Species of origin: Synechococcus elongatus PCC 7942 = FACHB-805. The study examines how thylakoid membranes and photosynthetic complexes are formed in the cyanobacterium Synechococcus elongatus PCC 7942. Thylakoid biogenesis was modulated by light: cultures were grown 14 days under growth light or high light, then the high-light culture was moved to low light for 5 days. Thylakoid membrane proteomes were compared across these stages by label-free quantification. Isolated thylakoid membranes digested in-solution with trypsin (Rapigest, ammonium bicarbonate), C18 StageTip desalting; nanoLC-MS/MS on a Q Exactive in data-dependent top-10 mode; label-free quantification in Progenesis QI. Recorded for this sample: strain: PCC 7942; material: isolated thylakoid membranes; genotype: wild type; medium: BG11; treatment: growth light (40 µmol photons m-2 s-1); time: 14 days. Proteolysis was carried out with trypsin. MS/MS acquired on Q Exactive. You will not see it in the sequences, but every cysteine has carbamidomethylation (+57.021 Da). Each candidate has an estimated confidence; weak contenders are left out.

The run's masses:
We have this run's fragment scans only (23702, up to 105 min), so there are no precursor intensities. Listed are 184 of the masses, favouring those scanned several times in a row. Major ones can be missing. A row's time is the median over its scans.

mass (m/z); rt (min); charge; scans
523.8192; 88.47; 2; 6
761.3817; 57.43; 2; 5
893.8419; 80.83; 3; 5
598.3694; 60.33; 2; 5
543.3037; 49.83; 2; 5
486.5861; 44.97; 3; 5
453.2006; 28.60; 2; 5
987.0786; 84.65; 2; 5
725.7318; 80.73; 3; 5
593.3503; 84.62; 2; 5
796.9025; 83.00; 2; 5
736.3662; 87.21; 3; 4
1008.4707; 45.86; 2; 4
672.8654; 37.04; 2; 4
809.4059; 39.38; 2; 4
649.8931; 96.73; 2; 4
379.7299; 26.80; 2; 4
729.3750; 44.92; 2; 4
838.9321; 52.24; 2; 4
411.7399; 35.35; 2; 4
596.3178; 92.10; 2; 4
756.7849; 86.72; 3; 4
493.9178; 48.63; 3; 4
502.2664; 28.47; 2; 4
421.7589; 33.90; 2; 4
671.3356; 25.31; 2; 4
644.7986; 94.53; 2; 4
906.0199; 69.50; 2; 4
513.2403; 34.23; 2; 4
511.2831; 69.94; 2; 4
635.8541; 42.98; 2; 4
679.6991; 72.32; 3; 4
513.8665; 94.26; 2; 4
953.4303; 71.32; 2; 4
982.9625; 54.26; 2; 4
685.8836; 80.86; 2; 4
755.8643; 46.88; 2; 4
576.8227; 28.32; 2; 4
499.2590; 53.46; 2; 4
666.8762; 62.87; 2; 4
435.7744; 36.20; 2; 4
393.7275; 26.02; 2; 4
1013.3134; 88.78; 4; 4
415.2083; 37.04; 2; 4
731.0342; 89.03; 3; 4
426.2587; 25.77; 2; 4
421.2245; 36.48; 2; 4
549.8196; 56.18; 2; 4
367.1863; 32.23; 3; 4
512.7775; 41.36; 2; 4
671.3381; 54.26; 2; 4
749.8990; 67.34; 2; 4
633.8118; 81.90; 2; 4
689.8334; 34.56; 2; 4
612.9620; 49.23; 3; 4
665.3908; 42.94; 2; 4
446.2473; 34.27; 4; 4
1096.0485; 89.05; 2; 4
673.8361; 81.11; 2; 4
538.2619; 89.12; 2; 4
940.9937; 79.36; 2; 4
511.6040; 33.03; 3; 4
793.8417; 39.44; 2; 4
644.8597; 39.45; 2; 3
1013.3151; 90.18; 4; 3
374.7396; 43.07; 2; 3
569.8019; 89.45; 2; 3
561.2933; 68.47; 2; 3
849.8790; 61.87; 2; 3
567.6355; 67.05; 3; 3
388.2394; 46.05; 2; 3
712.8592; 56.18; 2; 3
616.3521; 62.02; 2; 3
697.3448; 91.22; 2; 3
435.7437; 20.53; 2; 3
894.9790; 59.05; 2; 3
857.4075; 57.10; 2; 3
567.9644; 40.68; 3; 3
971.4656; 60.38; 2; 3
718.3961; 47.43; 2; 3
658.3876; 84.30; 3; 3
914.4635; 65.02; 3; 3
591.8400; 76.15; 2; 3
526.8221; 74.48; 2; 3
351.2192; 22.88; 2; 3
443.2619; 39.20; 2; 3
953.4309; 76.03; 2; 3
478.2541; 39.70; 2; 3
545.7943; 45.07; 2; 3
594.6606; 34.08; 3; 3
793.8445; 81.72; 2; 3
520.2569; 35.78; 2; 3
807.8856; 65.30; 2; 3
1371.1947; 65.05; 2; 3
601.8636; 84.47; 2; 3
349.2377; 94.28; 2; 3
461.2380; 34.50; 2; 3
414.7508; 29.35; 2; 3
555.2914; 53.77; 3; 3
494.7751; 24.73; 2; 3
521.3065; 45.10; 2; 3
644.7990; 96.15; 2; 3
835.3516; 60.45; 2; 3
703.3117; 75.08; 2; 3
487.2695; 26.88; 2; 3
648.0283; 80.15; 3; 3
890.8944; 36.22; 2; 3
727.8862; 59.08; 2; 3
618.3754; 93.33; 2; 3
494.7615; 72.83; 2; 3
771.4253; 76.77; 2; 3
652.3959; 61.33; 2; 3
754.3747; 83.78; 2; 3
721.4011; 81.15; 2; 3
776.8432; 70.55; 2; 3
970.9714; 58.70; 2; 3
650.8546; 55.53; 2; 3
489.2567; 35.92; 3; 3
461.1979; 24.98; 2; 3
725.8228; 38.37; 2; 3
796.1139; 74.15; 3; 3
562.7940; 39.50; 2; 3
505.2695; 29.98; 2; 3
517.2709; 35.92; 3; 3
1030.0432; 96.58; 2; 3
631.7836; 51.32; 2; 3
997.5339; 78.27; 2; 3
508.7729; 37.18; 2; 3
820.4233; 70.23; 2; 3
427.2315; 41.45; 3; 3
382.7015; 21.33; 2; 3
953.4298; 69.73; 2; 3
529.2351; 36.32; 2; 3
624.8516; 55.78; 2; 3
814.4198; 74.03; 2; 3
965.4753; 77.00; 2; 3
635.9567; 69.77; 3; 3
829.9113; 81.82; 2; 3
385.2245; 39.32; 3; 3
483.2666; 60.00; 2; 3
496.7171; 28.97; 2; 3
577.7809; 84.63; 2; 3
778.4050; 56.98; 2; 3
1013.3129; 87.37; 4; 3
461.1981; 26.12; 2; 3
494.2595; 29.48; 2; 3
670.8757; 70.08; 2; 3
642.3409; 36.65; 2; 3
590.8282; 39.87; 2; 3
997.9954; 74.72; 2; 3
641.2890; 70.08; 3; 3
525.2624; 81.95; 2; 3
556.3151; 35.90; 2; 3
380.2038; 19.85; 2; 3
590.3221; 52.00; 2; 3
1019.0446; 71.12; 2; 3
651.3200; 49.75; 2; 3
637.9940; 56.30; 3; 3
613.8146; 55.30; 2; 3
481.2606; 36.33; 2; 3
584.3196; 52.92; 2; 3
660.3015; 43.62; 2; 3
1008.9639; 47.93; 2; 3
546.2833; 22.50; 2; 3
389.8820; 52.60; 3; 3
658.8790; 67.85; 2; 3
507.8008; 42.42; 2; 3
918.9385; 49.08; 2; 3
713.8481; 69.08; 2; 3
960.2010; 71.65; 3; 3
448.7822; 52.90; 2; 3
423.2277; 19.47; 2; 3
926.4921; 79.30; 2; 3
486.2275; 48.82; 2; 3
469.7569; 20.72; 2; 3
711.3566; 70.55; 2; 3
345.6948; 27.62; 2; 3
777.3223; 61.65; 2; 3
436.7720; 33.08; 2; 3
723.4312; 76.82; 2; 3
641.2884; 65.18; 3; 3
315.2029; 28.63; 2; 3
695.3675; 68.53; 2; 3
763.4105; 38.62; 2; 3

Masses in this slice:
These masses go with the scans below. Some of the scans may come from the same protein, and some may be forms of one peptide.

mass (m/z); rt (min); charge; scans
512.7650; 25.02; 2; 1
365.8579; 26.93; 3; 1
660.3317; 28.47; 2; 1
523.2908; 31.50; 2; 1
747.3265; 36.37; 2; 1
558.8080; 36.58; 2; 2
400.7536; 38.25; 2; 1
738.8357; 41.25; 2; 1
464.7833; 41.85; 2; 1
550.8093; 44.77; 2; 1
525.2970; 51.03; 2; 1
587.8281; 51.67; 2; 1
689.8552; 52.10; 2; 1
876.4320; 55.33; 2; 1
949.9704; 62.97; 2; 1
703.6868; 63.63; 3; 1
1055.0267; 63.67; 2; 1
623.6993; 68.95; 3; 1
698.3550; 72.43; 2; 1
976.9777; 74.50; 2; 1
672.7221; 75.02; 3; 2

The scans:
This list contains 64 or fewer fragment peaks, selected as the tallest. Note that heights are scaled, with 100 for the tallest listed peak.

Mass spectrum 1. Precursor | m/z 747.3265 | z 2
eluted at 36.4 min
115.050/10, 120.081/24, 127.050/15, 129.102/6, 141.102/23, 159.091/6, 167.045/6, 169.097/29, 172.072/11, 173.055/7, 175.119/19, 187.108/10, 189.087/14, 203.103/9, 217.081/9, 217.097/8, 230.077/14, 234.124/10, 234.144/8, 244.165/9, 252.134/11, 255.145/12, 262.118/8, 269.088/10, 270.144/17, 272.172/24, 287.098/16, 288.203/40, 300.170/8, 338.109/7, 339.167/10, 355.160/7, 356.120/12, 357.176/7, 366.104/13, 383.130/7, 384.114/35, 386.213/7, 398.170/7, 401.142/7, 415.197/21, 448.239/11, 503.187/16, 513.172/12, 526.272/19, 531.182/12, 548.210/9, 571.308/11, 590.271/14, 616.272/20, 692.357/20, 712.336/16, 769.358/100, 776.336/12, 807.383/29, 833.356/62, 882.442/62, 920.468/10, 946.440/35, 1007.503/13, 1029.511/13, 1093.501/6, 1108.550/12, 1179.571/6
Fragment annotation:
ion	m/z
y1 +R	175.119
y2 +P	272.172
y3 +N	386.213
y5 +GM[+15.9949]	590.271
y7 +GE	776.336
y8 +G	833.356
y9 +L	946.440
y10 +F	1093.501
b2 +GG	115.050
b3 +G	172.072
b4 +N[+0.9840]	287.098
b5 +N	401.142
b6 +F	548.210
y2-NH3	255.145
y5-CH4SO	526.272
y7-CH4SO	712.336
y8-CH4SO	769.358
y9-CH4SO	882.442
y10-CH4SO	1029.511
b4-H2O	269.088
b5-H2O	383.130
b5-NH3	384.114
b6-NH3	531.182
internal GGN[+0.9840]	230.077
internal LGGE	357.176
Imm-F	120.081
Candidates:
1) GGGN[+0.9840]NFLGGEGM[+15.9949]NPR	0.95

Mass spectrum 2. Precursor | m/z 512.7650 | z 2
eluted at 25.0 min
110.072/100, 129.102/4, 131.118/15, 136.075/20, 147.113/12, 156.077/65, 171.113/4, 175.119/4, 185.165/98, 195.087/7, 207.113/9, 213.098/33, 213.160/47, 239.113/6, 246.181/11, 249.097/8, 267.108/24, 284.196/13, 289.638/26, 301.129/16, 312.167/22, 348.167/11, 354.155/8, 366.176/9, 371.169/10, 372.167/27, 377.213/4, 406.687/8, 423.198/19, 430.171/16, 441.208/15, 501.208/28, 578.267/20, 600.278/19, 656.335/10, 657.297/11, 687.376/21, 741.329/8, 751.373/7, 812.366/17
Fragment annotation:
ion	m/z
y1 +H	156.077
y2 +G	213.098
y3 +V	312.167
y4 +E	441.208
y5 +H	578.267
y5++	289.638
y6 +Y	741.329
y6++	371.169
y7 +A	812.366
y7++	406.687
b2 +IV	213.160
b3 +A	284.196
y2-H2O	195.087
y4-H2O	423.198
a2	185.165
internal VA	171.113
internal HE-CO	239.113
internal HE-H2O	249.097
internal HE	267.108
internal YH	301.129
internal HEV-H2O	348.167
internal HEV	366.176
internal AYH	372.167
internal YHE	430.171
internal AYHE	501.208
Imm-H	110.072
Imm-Y	136.075
Candidates:
1) IVAYHEVGH	0.99

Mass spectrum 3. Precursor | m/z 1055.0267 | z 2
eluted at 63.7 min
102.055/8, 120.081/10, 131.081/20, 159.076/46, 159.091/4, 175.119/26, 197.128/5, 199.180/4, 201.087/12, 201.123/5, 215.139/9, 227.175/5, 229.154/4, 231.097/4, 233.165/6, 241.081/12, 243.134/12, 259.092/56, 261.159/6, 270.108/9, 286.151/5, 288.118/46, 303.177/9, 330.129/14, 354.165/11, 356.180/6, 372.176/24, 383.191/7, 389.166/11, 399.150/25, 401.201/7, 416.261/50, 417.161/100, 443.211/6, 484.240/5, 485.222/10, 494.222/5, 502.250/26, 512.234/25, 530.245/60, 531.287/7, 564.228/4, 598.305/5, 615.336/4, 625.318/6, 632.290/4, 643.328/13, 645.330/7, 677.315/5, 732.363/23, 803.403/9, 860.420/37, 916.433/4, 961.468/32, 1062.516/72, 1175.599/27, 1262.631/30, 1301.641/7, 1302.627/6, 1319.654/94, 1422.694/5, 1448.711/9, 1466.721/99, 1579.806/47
Fragment annotation:
ion	m/z
y1 +R	175.119
y2 +Q	303.177
y3 +L	416.261
y4 +D	531.287
y5 +N	645.330
y6 +S	732.363
y7 +A	803.403
y8 +G	860.420
y9 +T	961.468
y10 +T	1062.516
y11 +I	1175.599
y12 +S	1262.631
y13 +G	1319.654
y14 +F	1466.721
y15 +I	1579.806
b2 +SA	159.076
b3 +E	288.118
b4 +E	417.161
b5 +I	530.245
b6 +I	643.328
y2-NH3	286.151
y13-H2O	1301.641
y13-NH3	1302.627
y14-H2O	1448.711
b3-H2O	270.108
b4-H2O	399.150
b5-H2O	512.234
b6-H2O	625.318
b9-H2O	916.433
a2	131.081
a4	389.166
a5	502.250
a6	615.336
internal IT-H2O	197.128
internal II-CO	199.180
internal AE	201.087
internal SI	201.123
internal IT	215.139
internal II	227.175
internal EE-CO	231.097
internal IF-CO	233.165
internal EE-H2O	241.081
internal EI	243.134
internal EE	259.092
internal IF	261.159
internal AEE	330.129
internal EEI-H2O	354.165
internal EEI	372.176
internal AEEI	443.211
Imm-E	102.055
Imm-F	120.081
Candidates:
1) SAEEIIFGSITTGASNDLQR	0.99

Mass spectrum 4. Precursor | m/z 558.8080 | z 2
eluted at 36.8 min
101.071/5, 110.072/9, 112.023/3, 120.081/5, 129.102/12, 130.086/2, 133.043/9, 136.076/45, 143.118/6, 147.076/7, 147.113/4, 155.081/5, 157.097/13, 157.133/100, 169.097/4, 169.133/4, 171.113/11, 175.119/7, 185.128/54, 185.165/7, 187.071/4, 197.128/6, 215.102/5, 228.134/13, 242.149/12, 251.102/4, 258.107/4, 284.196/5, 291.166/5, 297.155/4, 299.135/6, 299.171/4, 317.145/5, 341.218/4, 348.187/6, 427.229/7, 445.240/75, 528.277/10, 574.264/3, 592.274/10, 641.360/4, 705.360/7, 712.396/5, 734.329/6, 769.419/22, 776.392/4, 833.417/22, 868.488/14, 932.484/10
Fragment annotation:
ion	m/z
y1 +K	147.113
y3 +GS	291.166
y4 +G	348.187
y5 +P	445.240
y6 +M[+15.9949]	592.274
y7 +L	705.360
y8 +A	776.392
y9 +G	833.417
y10 +V	932.484
b2 +AI	185.128
b3 +V	284.196
b4 +G	341.218
y1-H2O	129.102
y1-NH3	130.086
y5-H2O	427.229
y6-CH4SO	528.277
y6-H2O	574.264
y7-CH4SO	641.360
y8-CH4SO	712.396
y9-CH4SO	769.419
y10-CH4SO	868.488
a2	157.133
internal PG	155.081
internal VG	157.097
internal VGA	228.134
internal GAL	242.149
internal PGGS	299.135
Candidates:
1) AIVGALM[+15.9949]PGGSK	0.99

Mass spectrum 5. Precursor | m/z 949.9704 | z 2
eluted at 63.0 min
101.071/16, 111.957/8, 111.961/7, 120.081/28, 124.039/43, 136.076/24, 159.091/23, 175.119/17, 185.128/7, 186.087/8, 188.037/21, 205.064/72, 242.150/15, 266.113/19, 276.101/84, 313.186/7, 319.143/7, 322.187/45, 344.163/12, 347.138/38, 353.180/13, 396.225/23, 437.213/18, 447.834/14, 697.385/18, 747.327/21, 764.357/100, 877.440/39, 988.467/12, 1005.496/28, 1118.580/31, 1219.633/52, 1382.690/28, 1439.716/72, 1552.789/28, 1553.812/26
Fragment annotation:
ion	m/z
y2 +RF	322.187
y3 +D	437.213
y6 +PTE	764.357
y7 +L	877.440
y8 +Q	1005.496
y9 +L	1118.580
y10 +T	1219.633
y11 +Y	1382.690
y12 +G	1439.716
y13 +L	1552.789
b2 +GM[+15.9949]	205.064
b3 +A	276.101
b4 +A	347.138
y6-NH3	747.327
y8-NH3	988.467
b5-CH4SO	396.225
a4	319.143
internal AL	185.128
internal LQ	242.150
internal AALG	313.186
Imm-Q	101.071
Imm-F	120.081
Imm-Y	136.076
Candidates:
1) GM[+15.9949]AALGYTLQLPTEDRF	0.99

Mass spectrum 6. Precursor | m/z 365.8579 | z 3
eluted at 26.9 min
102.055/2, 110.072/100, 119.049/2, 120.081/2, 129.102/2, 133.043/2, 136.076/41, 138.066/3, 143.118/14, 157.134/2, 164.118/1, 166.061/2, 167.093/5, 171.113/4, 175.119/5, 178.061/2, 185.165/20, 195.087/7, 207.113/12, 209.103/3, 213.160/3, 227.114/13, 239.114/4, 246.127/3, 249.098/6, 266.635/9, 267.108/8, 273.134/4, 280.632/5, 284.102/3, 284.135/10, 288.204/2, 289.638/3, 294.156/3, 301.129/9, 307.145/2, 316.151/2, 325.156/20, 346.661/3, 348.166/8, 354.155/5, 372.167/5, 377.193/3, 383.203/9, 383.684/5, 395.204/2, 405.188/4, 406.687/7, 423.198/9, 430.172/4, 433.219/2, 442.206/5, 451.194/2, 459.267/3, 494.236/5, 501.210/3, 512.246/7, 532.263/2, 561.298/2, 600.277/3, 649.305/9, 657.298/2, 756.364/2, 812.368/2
Against scan 2, this peptide measures about 71.04 Da heavier. Recurring here: that scan's b2. Moved by the same mass: scan 2's y1 to 227.114 (y2 here), y2 to 284.135 (y3 here), y3 to 383.203 (y4 here), y4 to 512.246 (y5 here), y5 to 649.305 (y6 here).
Fragment annotation:
ion	m/z
y2 +HA	227.114
y3 +G	284.135
y4 +V	383.203
y5 +E	512.246
y6 +H	649.305
y6++	325.156
y7 +Y	812.368
y7++	406.687
y8++ +A	442.206
b2 +IV	213.160
y2-H2O	209.103
y5-H2O	494.236
y6-H2O++	316.151
a2	185.165
internal VA-CO	143.118
internal GH-CO	167.093
internal VA	171.113
internal GH	195.087
internal HE-CO	239.114
internal HE-H2O	249.098
internal HE	267.108
internal YH-CO	273.134
internal VGH	294.156
internal YH	301.129
internal AYH	372.167
internal HEVG	423.198
internal YHE	430.172
internal AYHE	501.210
Imm-E	102.055
Imm-H	110.072
Imm-Y	136.076
Candidates:
1) IVAYHEVGHA	0.99

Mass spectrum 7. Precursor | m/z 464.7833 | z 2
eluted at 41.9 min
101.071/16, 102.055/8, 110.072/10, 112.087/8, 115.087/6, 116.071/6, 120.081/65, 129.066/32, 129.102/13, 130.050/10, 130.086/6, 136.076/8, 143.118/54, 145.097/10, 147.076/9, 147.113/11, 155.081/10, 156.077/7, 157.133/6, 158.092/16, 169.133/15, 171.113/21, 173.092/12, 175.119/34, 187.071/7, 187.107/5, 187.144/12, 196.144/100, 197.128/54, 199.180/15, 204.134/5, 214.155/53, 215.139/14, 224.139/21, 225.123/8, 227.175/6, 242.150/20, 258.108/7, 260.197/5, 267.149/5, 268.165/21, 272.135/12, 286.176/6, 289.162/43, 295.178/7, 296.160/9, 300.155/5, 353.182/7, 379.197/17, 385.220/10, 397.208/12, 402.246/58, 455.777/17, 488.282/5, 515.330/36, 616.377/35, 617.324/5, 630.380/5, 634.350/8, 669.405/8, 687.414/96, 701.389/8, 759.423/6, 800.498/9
Fragment annotation:
ion	m/z
y1 +R	175.119
y3 +GG	289.162
y4 +L	402.246
y5 +L	515.330
y6 +T	616.377
y7 +A	687.414
y8 +I	800.498
b2 +QI	242.150
y1-NH3	158.092
y3-NH3	272.135
y4-NH3	385.220
y7-H2O	669.405
b2-H2O	224.139
b2-NH3	225.123
b3-H2O	295.178
b3-NH3	296.160
b4-NH3	397.208
a1	101.071
a2	214.155
prec-H2O++	455.777
internal LG-CO	143.118
internal AT-CO	145.097
internal AT-H2O	155.081
internal LG	171.113
internal AT	173.092
internal TL-CO	187.144
internal TL-H2O	197.128
internal LL-CO	199.180
internal TL	215.139
internal LL	227.175
internal IAT-H2O	268.165
internal IAT	286.176
Imm-R-NH3	112.087
Candidates:
1) QIATLLGGR	0.99

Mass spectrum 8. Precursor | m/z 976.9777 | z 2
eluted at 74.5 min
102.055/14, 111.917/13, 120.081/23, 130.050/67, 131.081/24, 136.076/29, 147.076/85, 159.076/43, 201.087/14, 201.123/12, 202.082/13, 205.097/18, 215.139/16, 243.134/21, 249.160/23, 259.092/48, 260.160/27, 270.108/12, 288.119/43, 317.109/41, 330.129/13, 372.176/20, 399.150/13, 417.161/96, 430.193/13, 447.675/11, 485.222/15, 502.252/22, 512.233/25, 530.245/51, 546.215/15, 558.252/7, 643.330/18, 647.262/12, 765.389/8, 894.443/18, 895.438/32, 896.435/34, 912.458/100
Relative to scan 3, the neutral mass is about 156.10 Da lighter. The peaks in common include that scan's b2, b3, b4, b5 and b6. Moved by the same mass: that scan's y2 to 147.076 (y1 here), y3 to 260.160 (y2 here).
Fragment annotation:
ion	m/z
y1 +Q	147.076
y2 +L	260.160
b2 +SA	159.076
b3 +E	288.119
b4 +E	417.161
b5 +I	530.245
b6 +I	643.330
y1-NH3	130.050
y2-NH3	243.134
y5-H2O	558.252
b3-H2O	270.108
b4-H2O	399.150
b5-H2O	512.233
a2	131.081
a5	502.252
internal AE	201.087
internal SI	201.123
internal SN	202.082
internal FG	205.097
internal IT	215.139
internal EE	259.092
internal SND	317.109
internal AEE	330.129
internal EEI	372.176
internal SNDL	430.193
Imm-E	102.055
Imm-F	120.081
Candidates:
1) SAEEIIFGSITTGASNDLQ	0.90

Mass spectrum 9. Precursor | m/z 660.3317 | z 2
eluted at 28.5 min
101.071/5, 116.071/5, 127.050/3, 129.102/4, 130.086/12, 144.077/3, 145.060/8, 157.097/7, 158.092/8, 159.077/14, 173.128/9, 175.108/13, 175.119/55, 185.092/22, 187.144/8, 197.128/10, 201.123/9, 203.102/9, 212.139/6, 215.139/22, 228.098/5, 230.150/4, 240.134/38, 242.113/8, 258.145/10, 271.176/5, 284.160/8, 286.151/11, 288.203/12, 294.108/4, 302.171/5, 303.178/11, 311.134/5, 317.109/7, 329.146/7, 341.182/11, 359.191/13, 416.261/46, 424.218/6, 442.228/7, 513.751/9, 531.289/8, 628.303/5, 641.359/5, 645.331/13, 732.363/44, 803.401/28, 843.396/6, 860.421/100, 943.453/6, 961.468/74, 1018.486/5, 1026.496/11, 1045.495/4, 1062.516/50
Compared with scan 3, the neutral mass is about 789.39 Da lighter. Recurring here: that scan's y3, y4, y5, y6, y7, y8, y9 and y10.
Fragment annotation:
ion	m/z
y1 +R	175.119
y2 +Q	303.178
y3 +L	416.261
y4 +D	531.289
y5 +N	645.331
y6 +S	732.363
y7 +A	803.401
y8 +G	860.421
y9 +T	961.468
y10 +T	1062.516
b2 +GS	145.060
b3 +I	258.145
b4 +T	359.191
y1-NH3	158.092
y2-NH3	286.151
y5-NH3	628.303
y8-NH3	843.396
y9-H2O	943.453
y10-NH3	1045.495
b2-H2O	127.050
b3-H2O	240.134
b4-H2O	341.182
b5-H2O	442.228
a3	230.150
internal TG	159.077
internal SI-CO	173.128
internal TT-CO	175.108
internal TT-H2O	185.092
internal IT-CO	187.144
internal IT-H2O	197.128
internal SI	201.123
internal TT	203.102
internal IT	215.139
internal SIT-H2O	284.160
internal SIT	302.171
internal SND	317.109
Imm-Q	101.071
Candidates:
1) GSITTGASNDLQR	0.99

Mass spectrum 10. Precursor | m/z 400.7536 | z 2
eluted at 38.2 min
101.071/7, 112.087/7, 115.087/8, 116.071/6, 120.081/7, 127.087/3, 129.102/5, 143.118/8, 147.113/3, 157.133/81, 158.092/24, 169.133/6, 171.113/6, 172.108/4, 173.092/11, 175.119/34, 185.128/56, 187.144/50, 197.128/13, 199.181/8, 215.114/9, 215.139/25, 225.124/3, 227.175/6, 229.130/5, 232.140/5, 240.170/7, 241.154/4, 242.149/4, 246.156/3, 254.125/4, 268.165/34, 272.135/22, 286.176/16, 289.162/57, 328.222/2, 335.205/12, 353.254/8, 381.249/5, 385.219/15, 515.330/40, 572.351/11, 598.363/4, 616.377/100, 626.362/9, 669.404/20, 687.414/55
Against scan 7, this peptide measures about 128.06 Da lighter. The peaks in common include that scan's y1, y3, y5, y6 and y7.
Fragment annotation:
ion	m/z
y1 +R	175.119
y2 +G	232.140
y3 +G	289.162
y5 +LL	515.330
y6 +T	616.377
y7 +A	687.414
b2 +IA	185.128
b3 +T	286.176
y1-NH3	158.092
y2-NH3	215.114
y3-NH3	272.135
y4-NH3	385.219
y6-H2O	598.363
y7-H2O	669.404
y7-H2O++	335.205
b3-H2O	268.165
b4-H2O	381.249
a2	157.133
internal LG-CO	143.118
internal LG	171.113
internal AT	173.092
internal TL-CO	187.144
internal TL-H2O	197.128
internal LL-CO	199.181
internal TL	215.139
internal LL	227.175
internal TLL	328.222
Imm-R-NH3	112.087
Candidates:
1) IATLLGGR	0.99

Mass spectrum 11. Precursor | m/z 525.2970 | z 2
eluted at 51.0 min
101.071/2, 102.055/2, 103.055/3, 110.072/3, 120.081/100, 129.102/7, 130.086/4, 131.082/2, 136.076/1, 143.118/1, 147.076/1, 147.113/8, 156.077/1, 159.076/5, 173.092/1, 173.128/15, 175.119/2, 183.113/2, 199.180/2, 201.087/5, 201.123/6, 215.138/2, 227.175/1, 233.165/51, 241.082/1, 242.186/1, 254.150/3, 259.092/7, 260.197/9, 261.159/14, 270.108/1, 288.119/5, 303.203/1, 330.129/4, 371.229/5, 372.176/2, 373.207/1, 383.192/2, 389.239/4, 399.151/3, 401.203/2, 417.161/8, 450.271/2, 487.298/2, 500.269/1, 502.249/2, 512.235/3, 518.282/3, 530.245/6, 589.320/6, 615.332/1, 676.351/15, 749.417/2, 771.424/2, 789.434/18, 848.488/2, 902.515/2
Fragment annotation:
ion	m/z
y1 +K	147.113
y2 +L	260.197
y3 +E	389.239
y4 +E	518.282
y5 +A	589.320
y6 +S	676.351
y7 +L	789.434
y8 +L	902.515
b2 +FL	261.159
y1-H2O	129.102
y1-NH3	130.086
y2-H2O	242.186
y3-H2O	371.229
y4-H2O	500.269
y7-H2O	771.424
a2	233.165
internal SA-CO	131.082
internal SA	159.076
internal AE-CO	173.092
internal LS-CO	173.128
internal LS-H2O	183.113
internal LL-CO	199.180
internal AE	201.087
internal LS	201.123
internal LL	227.175
internal EE-H2O	241.082
internal EE	259.092
internal SAE-H2O	270.108
internal SAE	288.119
internal AEE	330.129
internal EEL	372.176
internal LSAE	401.203
internal SAEE	417.161
Imm-E	102.055
Imm-F	120.081
Candidates:
1) FLLSAEELK	0.99

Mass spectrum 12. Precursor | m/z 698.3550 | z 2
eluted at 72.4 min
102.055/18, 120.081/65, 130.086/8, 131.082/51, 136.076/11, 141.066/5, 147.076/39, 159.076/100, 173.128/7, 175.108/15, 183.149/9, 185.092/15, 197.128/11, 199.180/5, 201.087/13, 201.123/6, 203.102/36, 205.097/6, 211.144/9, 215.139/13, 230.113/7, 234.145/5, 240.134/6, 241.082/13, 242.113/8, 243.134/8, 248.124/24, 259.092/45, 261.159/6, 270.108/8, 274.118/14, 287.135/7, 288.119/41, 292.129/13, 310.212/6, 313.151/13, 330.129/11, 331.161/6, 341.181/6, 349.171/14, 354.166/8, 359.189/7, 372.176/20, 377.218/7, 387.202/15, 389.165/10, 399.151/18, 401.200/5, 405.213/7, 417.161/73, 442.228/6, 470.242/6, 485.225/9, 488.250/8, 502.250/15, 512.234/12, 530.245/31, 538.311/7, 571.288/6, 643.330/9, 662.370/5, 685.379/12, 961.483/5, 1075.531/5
Against scan 8, the neutral mass is about 557.25 Da lighter. Shared peaks include scan 8's b2, b3, b4, b5 and b6.
Fragment annotation:
ion	m/z
y2 +GA	147.076
y3 +T	248.124
y4 +T	349.171
b2 +SA	159.076
b3 +E	288.119
b4 +E	417.161
b5 +I	530.245
b6 +I	643.330
y3-H2O	230.113
y4-H2O	331.161
b2-H2O	141.066
b3-H2O	270.108
b4-H2O	399.151
b5-H2O	512.234
a2	131.082
a4	389.165
a5	502.250
internal SI-CO	173.128
internal TT-CO	175.108
internal TT-H2O	185.092
internal IT-H2O	197.128
internal AE	201.087
internal SI	201.123
internal TT	203.102
internal FG	205.097
internal IT	215.139
internal EE-H2O	241.082
internal EI	243.134
internal EE	259.092
internal IF	261.159
internal FGS-H2O	274.118
internal FGS	292.129
internal AEE	330.129
internal EEI-H2O	354.166
internal EEI	372.176
internal IFGS	405.213
Imm-E	102.055
Imm-F	120.081
Candidates:
1) SAEEIIFGSITTGA	0.99

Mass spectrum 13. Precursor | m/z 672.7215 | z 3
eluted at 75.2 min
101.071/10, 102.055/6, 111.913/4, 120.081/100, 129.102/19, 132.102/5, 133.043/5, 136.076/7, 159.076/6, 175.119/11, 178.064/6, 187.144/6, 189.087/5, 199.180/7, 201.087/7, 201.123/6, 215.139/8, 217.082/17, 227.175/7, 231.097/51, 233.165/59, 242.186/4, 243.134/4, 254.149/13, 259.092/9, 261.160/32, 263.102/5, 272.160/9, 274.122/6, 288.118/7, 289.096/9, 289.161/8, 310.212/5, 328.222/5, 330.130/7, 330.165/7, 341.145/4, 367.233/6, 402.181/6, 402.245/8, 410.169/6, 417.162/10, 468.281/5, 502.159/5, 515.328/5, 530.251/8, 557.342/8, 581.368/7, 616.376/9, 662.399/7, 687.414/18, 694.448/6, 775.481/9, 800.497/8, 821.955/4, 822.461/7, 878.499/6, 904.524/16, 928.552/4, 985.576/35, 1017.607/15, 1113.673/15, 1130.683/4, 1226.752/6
Relative to scan 11, this peptide measures about 966.56 Da heavier. Recurring here: that scan's b2. Moved by the same mass: that scan's y1 to 1113.673 (y11 here), y2 to 1226.752 (y12 here).
Fragment annotation:
ion	m/z
y1 +R	175.119
y3 +GG	289.161
y4 +L	402.245
y5 +L	515.328
y6 +T	616.376
y7 +A	687.414
y8 +I	800.497
y9 +Q	928.552
y10 +G	985.576
y11 +K	1113.673
y11++	557.342
y12 +L	1226.752
y16++	821.955
y17++ +L	878.499
b2 +FL	261.160
a2	233.165
internal SA	159.076
internal TL-CO	187.144
internal LL-CO	199.180
internal AE	201.087
internal LS	201.123
internal TL	215.139
internal LL	227.175
internal EE-CO	231.097
internal LK	242.186
internal EL	243.134
internal LSA-H2O	254.149
internal EE	259.092
internal LSA	272.160
internal SAE	288.118
internal TLL-H2O	310.212
internal TLL	328.222
internal AEE	330.130
internal SAEE	417.162
Imm-Q	101.071
Imm-E	102.055
Imm-F	120.081
y16++ 13C	822.461
Candidates:
1) FLLSAEELKGQIATLLGGR	0.99

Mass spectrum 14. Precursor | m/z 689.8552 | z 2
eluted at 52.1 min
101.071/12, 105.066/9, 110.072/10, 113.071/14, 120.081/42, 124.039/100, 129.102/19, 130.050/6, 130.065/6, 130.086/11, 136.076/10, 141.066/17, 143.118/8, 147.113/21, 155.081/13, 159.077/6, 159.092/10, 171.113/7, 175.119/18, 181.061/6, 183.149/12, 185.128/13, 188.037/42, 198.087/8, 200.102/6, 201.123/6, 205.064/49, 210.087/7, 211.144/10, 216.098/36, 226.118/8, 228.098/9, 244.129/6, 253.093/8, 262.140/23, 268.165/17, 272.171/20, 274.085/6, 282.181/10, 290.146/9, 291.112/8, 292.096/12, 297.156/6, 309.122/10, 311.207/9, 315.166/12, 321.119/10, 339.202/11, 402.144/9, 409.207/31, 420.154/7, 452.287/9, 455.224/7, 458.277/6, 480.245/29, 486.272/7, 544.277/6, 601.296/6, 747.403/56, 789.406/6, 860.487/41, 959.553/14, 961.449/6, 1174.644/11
Fragment annotation:
ion	m/z
y1 +K	147.113
y2 +D	262.140
y3 +F	409.207
y4 +A	480.245
y7 +GPL	747.403
y8 +L	860.487
y9 +V	959.553
y11 +SQ	1174.644
b2 +GM[+15.9949]	205.064
b3 +S	292.096
b4 +Q	420.154
y1-H2O	129.102
y1-NH3	130.086
y2-H2O	244.129
b2-CH4SO	141.066
b3-CH4SO	228.098
b3-H2O	274.085
b4-H2O	402.144
b5-CH4SO	455.224
internal LGP	268.165
internal PLA	282.181
internal SQV-H2O	297.156
internal SQV	315.166
internal GPLA	339.202
internal PLAFD	544.277
Imm-Q	101.071
Imm-F	120.081
Candidates:
1) GM[+15.9949]SQVLGPLAFDK	0.99

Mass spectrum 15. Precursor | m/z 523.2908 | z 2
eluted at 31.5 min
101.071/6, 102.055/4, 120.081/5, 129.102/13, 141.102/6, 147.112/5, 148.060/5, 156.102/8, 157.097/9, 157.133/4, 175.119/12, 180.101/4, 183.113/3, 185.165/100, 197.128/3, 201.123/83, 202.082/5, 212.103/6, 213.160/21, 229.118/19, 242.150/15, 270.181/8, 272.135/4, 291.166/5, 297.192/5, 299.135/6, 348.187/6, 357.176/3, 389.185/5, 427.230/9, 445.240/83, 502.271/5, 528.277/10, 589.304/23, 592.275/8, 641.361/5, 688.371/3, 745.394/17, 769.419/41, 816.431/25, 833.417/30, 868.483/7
Relative to scan 4, this peptide measures about 71.03 Da lighter. The peaks in common include scan 4's y1, y3, y4, y5, y6 and y9. Moved by the same mass: scan 4's b3 to 213.160 (b2 here), b4 to 270.181 (b3 here).
Fragment annotation:
ion	m/z
y1 +K	147.112
y3 +GS	291.166
y4 +G	348.187
y5 +P	445.240
y6 +M[+15.9949]	592.275
y9 +GAL	833.417
b2 +IV	213.160
b3 +G	270.181
y1-H2O	129.102
y5-H2O	427.230
y6-CH4SO	528.277
y7-CH4SO	641.361
y9-CH4SO	769.419
y10-CH4SO	868.483
a2	185.165
internal VG	157.097
internal GGS	202.082
internal PGG	212.103
internal GAL	242.150
internal PGGS	299.135
internal GALM[+15.9949]	389.185
Candidates:
1) IVGALM[+15.9949]PGGSK	0.99

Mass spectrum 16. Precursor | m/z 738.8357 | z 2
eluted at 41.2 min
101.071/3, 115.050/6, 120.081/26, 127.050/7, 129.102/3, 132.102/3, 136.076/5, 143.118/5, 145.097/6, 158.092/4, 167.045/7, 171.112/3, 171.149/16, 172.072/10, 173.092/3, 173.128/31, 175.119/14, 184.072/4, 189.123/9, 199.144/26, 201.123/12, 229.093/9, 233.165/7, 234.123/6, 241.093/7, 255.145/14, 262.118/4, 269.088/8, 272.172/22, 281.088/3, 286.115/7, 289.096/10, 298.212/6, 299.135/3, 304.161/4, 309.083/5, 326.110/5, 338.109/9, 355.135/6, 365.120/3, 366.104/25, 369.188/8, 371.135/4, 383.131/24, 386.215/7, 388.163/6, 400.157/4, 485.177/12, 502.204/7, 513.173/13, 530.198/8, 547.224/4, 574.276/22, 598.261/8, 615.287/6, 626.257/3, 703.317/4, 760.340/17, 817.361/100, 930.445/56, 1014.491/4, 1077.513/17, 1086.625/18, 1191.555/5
Relative to scan 1, this peptide measures about 16.98 Da lighter. The peaks in common include scan 1's b2, b3, y1, y2 and y3.
Fragment annotation:
ion	m/z
y1 +R	175.119
y2 +P	272.172
y3 +N	386.215
y5 +GM	574.276
y6 +E	703.317
y7 +G	760.340
y8 +G	817.361
y9 +L	930.445
y10 +F	1077.513
y11 +N	1191.555
b2 +GG	115.050
b3 +G	172.072
b4 +N	286.115
b5 +N	400.157
b6 +F	547.224
y1-NH3	158.092
y2-NH3	255.145
y3-NH3	369.188
b4-NH3	269.088
b5-NH3	383.131
b6-NH3	530.198
internal LG-CO	143.118
internal LG	171.112
internal NN	229.093
internal NF-CO	234.123
internal NF	262.118
Imm-F	120.081
Candidates:
1) GGGNNFLGGEGMNPR	0.99

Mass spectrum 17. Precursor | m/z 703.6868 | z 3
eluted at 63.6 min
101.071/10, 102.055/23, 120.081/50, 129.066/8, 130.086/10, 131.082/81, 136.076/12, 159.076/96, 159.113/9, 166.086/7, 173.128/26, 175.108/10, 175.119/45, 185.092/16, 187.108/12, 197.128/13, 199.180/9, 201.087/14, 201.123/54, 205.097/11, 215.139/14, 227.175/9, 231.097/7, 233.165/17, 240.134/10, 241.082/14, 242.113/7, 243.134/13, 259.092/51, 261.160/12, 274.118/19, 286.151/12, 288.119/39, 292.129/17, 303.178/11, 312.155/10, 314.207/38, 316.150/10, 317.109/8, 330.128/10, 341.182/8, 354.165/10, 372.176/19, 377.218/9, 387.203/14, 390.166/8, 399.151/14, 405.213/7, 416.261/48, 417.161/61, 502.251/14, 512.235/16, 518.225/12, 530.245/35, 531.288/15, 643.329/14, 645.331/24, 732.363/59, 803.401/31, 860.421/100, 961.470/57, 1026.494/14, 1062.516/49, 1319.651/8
The same neutral mass as scan 3, at another charge and at about the same time. Shared peaks include scan 3's y4, y5, y6, y7, y8, y9, y10 and y13.
Fragment annotation:
ion	m/z
y1 +R	175.119
y2 +Q	303.178
y3 +L	416.261
y4 +D	531.288
y5 +N	645.331
y6 +S	732.363
y7 +A	803.401
y8 +G	860.421
y9 +T	961.470
y10 +T	1062.516
y13 +GSI	1319.651
b2 +SA	159.076
b3 +E	288.119
b4 +E	417.161
b5 +I	530.245
b6 +I	643.329
y2-NH3	286.151
b4-H2O	399.151
b5-H2O	512.235
a2	131.082
a5	502.251
internal GA	129.066
internal SI-CO	173.128
internal IT-H2O	197.128
internal II-CO	199.180
internal AE	201.087
internal SI	201.123
internal FG	205.097
internal IT	215.139
internal II	227.175
internal EE-CO	231.097
internal IF-CO	233.165
internal EE-H2O	241.082
internal EI	243.134
internal EE	259.092
internal IF	261.160
internal FGS-H2O	274.118
internal FGS	292.129
internal SND	317.109
internal AEE	330.128
internal EEI-H2O	354.165
internal EEI	372.176
internal IFGS	405.213
Imm-Q	101.071
Imm-E	102.055
Imm-F	120.081
Candidates:
1) SAEEIIFGSITTGASNDLQR	0.99

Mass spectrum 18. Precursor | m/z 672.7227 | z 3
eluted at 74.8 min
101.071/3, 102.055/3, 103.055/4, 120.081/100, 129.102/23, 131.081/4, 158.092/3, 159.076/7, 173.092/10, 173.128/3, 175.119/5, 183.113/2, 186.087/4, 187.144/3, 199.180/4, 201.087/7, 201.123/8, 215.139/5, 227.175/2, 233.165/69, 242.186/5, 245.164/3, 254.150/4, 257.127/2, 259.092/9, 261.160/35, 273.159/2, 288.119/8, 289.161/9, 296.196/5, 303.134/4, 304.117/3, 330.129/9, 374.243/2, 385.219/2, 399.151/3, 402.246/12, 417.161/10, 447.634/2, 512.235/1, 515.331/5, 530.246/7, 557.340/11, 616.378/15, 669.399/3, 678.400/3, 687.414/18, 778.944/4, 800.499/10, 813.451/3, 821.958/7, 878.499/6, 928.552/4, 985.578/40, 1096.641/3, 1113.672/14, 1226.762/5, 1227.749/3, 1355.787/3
Same precursor as scan 13 and at about the same time. Recurring here: scan 13's y8, y9, y10, y11, y11++, y12, y16++ and y17++.
Fragment annotation:
ion	m/z
y1 +R	175.119
y3 +GG	289.161
y4 +L	402.246
y5 +L	515.331
y6 +T	616.378
y7 +A	687.414
y8 +I	800.499
y9 +Q	928.552
y10 +G	985.578
y11 +K	1113.672
y11++	557.340
y12 +L	1226.762
y13 +E	1355.787
y13++	678.400
y16++ +SAE	821.958
y17++ +L	878.499
b2 +FL	261.160
b3 +L	374.243
y1-NH3	158.092
y4-NH3	385.219
y7-H2O	669.399
y11-NH3	1096.641
y16-NH3++	813.451
a2	233.165
internal SA-CO	131.081
internal SA	159.076
internal AT	173.092
internal LS-CO	173.128
internal LS-H2O	183.113
internal GQ	186.087
internal TL-CO	187.144
internal LL-CO	199.180
internal AE	201.087
internal LS	201.123
internal TL	215.139
internal LL	227.175
internal LK	242.186
internal EE	259.092
internal SAE	288.119
internal AEE	330.129
internal SAEE	417.161
Imm-Q	101.071
Imm-E	102.055
Imm-F	120.081
Candidates:
1) FLLSAEELKGQIATLLGGR	0.99

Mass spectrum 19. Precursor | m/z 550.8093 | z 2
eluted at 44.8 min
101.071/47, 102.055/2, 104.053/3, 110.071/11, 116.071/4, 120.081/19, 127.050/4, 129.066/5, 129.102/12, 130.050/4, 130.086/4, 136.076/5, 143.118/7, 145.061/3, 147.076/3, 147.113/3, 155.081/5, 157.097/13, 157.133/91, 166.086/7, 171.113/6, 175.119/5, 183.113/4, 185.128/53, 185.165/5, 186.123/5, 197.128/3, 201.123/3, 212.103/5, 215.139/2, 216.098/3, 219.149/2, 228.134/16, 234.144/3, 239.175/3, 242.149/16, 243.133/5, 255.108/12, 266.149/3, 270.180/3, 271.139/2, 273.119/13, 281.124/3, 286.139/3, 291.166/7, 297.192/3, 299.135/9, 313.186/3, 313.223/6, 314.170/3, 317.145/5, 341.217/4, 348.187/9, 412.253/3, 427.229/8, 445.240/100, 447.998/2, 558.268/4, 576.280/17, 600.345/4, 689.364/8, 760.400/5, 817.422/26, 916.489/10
Relative to scan 4, the neutral mass is about 16.00 Da lighter. Recurring here: scan 4's b2, b4, y1, y3, y4 and y5. Shifted by that mass: that scan's y6 to 576.280, y7 to 689.364, y8 to 760.400, y9 to 817.422, y10 to 916.489.
Fragment annotation:
ion	m/z
y1 +K	147.113
y2 +S	234.144
y3 +G	291.166
y4 +G	348.187
y5 +P	445.240
y6 +M	576.280
y7 +L	689.364
y8 +A	760.400
y9 +G	817.422
y10 +V	916.489
b2 +AI	185.128
b4 +VG	341.217
b5 +A	412.253
y1-H2O	129.102
y1-NH3	130.086
y5-H2O	427.229
y6-H2O	558.268
a2	157.133
a4	313.223
internal GA-CO	101.071
internal GS-H2O	127.050
internal GA	129.066
internal GS	145.061
internal PG	155.081
internal VG	157.097
internal PGG	212.103
internal VGA	228.134
internal GAL	242.149
internal IVG	270.180
internal PGGS	299.135
Imm-M	104.053
Candidates:
1) AIVGALMPGGSK	0.99

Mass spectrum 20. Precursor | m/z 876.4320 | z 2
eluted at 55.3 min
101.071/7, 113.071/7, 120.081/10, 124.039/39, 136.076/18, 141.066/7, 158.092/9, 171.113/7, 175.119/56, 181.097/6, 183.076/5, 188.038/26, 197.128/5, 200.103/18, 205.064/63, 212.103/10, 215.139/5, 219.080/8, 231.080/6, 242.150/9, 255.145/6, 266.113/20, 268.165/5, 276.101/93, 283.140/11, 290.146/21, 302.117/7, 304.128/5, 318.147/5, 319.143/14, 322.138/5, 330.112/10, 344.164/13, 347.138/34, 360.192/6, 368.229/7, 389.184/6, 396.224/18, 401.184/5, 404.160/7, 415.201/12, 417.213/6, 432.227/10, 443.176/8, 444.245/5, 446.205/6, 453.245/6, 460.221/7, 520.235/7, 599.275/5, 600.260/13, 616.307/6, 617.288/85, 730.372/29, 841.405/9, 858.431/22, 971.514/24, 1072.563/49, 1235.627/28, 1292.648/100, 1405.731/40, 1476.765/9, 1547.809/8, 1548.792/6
Compared with scan 5, this peptide measures about 147.08 Da lighter. The peaks in common include scan 5's b2, b3 and b4. Shifted by that mass: that scan's y6 to 617.288 (y5 here), y7 to 730.372 (y6 here), y8 to 858.431 (y7 here), y9 to 971.514 (y8 here), y10 to 1072.563 (y9 here).
Fragment annotation:
ion	m/z
y1 +R	175.119
y2 +D	290.146
y4 +TE	520.235
y5 +P	617.288
y6 +L	730.372
y7 +Q	858.431
y8 +L	971.514
y9 +T	1072.563
y10 +Y	1235.627
y11 +G	1292.648
y12 +L	1405.731
y13 +A	1476.765
y14 +A	1547.809
b2 +GM[+15.9949]	205.064
b3 +A	276.101
b4 +A	347.138
b5 +L	460.221
y1-NH3	158.092
y5-H2O	599.275
y5-NH3	600.260
y7-NH3	841.405
b2-CH4SO	141.066
b3-CH4SO	212.103
b4-CH4SO	283.140
b5-CH4SO	396.224
b6-CH4SO	453.245
b7-CH4SO	616.307
a4	319.143
a5	432.227
internal LG	171.113
internal TL-H2O	197.128
internal TL	215.139
internal M[+15.9949]A	219.080
internal LQ	242.150
internal GYT-H2O	304.128
internal GYT	322.138
internal PTED	443.176
Imm-Q	101.071
Imm-Y	136.076
Candidates:
1) GM[+15.9949]AALGYTLQLPTEDR	0.99

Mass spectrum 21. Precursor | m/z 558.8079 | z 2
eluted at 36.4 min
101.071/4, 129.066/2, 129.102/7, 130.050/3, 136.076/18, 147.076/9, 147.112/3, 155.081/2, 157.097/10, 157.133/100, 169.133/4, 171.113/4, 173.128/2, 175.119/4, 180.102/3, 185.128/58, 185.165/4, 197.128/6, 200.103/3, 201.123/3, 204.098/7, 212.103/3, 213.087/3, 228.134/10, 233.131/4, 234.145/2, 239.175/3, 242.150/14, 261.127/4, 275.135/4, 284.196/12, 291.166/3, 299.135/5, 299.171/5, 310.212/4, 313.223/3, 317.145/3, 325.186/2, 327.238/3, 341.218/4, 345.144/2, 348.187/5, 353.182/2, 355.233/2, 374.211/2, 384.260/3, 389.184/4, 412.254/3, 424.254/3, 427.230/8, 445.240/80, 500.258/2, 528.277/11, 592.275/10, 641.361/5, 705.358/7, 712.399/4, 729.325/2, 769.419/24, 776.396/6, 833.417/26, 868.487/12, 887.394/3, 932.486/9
Same precursor as scan 4 and at about the same time. Shared peaks include scan 4's y3, y4, y5, y6, y7, y8, y9 and y10.
Fragment annotation:
ion	m/z
y1 +K	147.112
y2 +S	234.145
y3 +G	291.166
y4 +G	348.187
y5 +P	445.240
y6 +M[+15.9949]	592.275
y7 +L	705.358
y7++	353.182
y8 +A	776.396
y9 +G	833.417
y10 +V	932.486
b2 +AI	185.128
b3 +V	284.196
b4 +G	341.218
b5 +A	412.254
b8 +LM[+15.9949]P	769.419
y1-H2O	129.102
y5-H2O	427.230
y6-CH4SO	528.277
y7-CH4SO	641.361
y8-CH4SO	712.399
y10-CH4SO	868.487
a2	157.133
a4	313.223
a5	384.260
internal GA-CO	101.071
internal GA	129.066
internal PG	155.081
internal VG	157.097
internal PGG	212.103
internal VGA	228.134
internal LM[+15.9949]-CO	233.131
internal GAL	242.150
internal LM[+15.9949]	261.127
internal PGGS	299.135
internal GALM[+15.9949]	389.184
Candidates:
1) AIVGALM[+15.9949]PGGSK	0.99

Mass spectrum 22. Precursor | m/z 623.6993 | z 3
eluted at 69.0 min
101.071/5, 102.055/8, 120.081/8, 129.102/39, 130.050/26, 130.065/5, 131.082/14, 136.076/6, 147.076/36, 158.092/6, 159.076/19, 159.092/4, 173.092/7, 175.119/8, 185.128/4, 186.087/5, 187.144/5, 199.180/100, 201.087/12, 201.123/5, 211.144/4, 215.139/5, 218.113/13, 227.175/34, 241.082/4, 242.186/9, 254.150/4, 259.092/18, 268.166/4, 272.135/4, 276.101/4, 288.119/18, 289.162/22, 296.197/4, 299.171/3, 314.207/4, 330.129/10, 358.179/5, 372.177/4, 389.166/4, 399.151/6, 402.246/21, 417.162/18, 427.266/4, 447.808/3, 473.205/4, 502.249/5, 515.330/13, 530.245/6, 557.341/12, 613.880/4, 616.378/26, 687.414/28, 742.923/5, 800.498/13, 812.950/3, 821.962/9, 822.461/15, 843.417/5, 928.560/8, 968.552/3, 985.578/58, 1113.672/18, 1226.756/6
Relative to scan 13, the neutral mass is about 147.07 Da lighter. The peaks in common include scan 13's y7, y8, y9, y10, y11, y11++, y12 and y16++.
Fragment annotation:
ion	m/z
y1 +R	175.119
y3 +GG	289.162
y4 +L	402.246
y5 +L	515.330
y6 +T	616.378
y7 +A	687.414
y8 +I	800.498
y9 +Q	928.560
y10 +G	985.578
y11 +K	1113.672
y11++	557.341
y12 +L	1226.756
y12++	613.880
y14++ +EE	742.923
y16++ +SA	821.962
b2 +LL	227.175
b3 +S	314.207
y1-NH3	158.092
y3-NH3	272.135
y10-NH3	968.552
y16-H2O++	812.950
b3-H2O	296.197
a2	199.180
internal SA-CO	131.082
internal SA	159.076
internal AT	173.092
internal IA	185.128
internal GQ	186.087
internal TL-CO	187.144
internal AE	201.087
internal LS	201.123
internal TL	215.139
internal EE-H2O	241.082
internal LK	242.186
internal EE	259.092
internal SAE	288.119
internal GQI	299.171
internal AEE	330.129
internal EEL	372.177
internal SAEE	417.162
internal LKGQ	427.266
Imm-Q	101.071
Imm-E	102.055
y16++ 13C	822.461
Candidates:
1) LLSAEELKGQIATLLGGR	0.99

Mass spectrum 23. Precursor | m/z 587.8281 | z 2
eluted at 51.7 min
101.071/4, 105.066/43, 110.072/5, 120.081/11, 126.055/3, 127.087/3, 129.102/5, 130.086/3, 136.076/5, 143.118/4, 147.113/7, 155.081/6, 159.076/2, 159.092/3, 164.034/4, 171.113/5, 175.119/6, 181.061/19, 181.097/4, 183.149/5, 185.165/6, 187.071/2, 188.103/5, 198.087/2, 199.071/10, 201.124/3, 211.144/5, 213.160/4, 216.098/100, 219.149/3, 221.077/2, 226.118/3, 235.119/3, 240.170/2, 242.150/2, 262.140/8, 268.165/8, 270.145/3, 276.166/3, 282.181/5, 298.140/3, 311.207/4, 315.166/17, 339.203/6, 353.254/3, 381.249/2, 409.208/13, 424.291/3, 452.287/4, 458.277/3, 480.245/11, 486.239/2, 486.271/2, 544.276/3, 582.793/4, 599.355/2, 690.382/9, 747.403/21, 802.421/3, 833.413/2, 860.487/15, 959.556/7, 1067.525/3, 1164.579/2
Relative to scan 14, the neutral mass is about 204.05 Da lighter. The peaks in common include that scan's y1, y2, y3, y4, y7, y8 and y9. Moved by the same mass: scan 14's b4 to 216.098 (b2 here).
Fragment annotation:
ion	m/z
y1 +K	147.113
y2 +D	262.140
y3 +F	409.208
y4 +A	480.245
y6 +PL	690.382
y7 +G	747.403
y8 +L	860.487
y9 +V	959.556
b2 +SQ	216.098
b3 +V	315.166
y1-H2O	129.102
y1-NH3	130.086
b2-H2O	198.087
b2-NH3	199.071
b3-NH3	298.140
a2	188.103
internal GP-CO	127.087
internal LG-CO	143.118
internal GP	155.081
internal LG	171.113
internal PL-CO	183.149
internal VL-CO	185.165
internal PL	211.144
internal VL	213.160
internal LGP	268.165
internal PLA	282.181
internal GPLA	339.203
internal LGPL	381.249
internal PLAFD	544.276
Imm-Q	101.071
Imm-F	120.081
Candidates:
1) SQVLGPLAFDK	0.99

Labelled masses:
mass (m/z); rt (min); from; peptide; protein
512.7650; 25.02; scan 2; IVAYHEVGH; ftsH
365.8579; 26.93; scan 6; IVAYHEVGHA; ftsH
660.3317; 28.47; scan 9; GSITTGASNDLQR; ftsH
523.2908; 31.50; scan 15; IVGALM[+15.9949]PGGSK; ftsH
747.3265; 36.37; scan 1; GGGN[+0.9840]NFLGGEGM[+15.9949]NPR; ftsH
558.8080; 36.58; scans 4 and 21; AIVGALM[+15.9949]PGGSK; ftsH
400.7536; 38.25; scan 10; IATLLGGR; ftsH
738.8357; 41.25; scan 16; GGGNNFLGGEGMNPR; ftsH
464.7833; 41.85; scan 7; QIATLLGGR; ftsH
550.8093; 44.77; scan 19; AIVGALMPGGSK; ftsH
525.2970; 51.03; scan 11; FLLSAEELK; ftsH
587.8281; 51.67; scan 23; SQVLGPLAFDK; ftsH
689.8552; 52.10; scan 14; GM[+15.9949]SQVLGPLAFDK; ftsH
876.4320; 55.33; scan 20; GM[+15.9949]AALGYTLQLPTEDR; ftsH
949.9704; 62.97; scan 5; GM[+15.9949]AALGYTLQLPTEDRF; ftsH
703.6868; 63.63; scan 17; SAEEIIFGSITTGASNDLQR; ftsH
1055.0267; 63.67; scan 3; SAEEIIFGSITTGASNDLQR; ftsH
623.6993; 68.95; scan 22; LLSAEELKGQIATLLGGR; ftsH
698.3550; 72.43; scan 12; SAEEIIFGSITTGA; ftsH
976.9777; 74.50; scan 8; SAEEIIFGSITTGASNDLQ; ftsH
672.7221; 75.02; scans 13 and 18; FLLSAEELKGQIATLLGGR; ftsH

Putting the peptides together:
- Scans 1, 2, 3, 4, 5, 6, 7, 8, 9, 10, 11, 12, 13, 14, 15, 16, 17, 18, 19, 20, 21, 22 and 23: 18 peptides of ATP-dependent zinc metalloprotease FtsH (ftsH, Q31NM5). These scans cover residues 429-449, 459-513 and 526-553 of its 623 residues.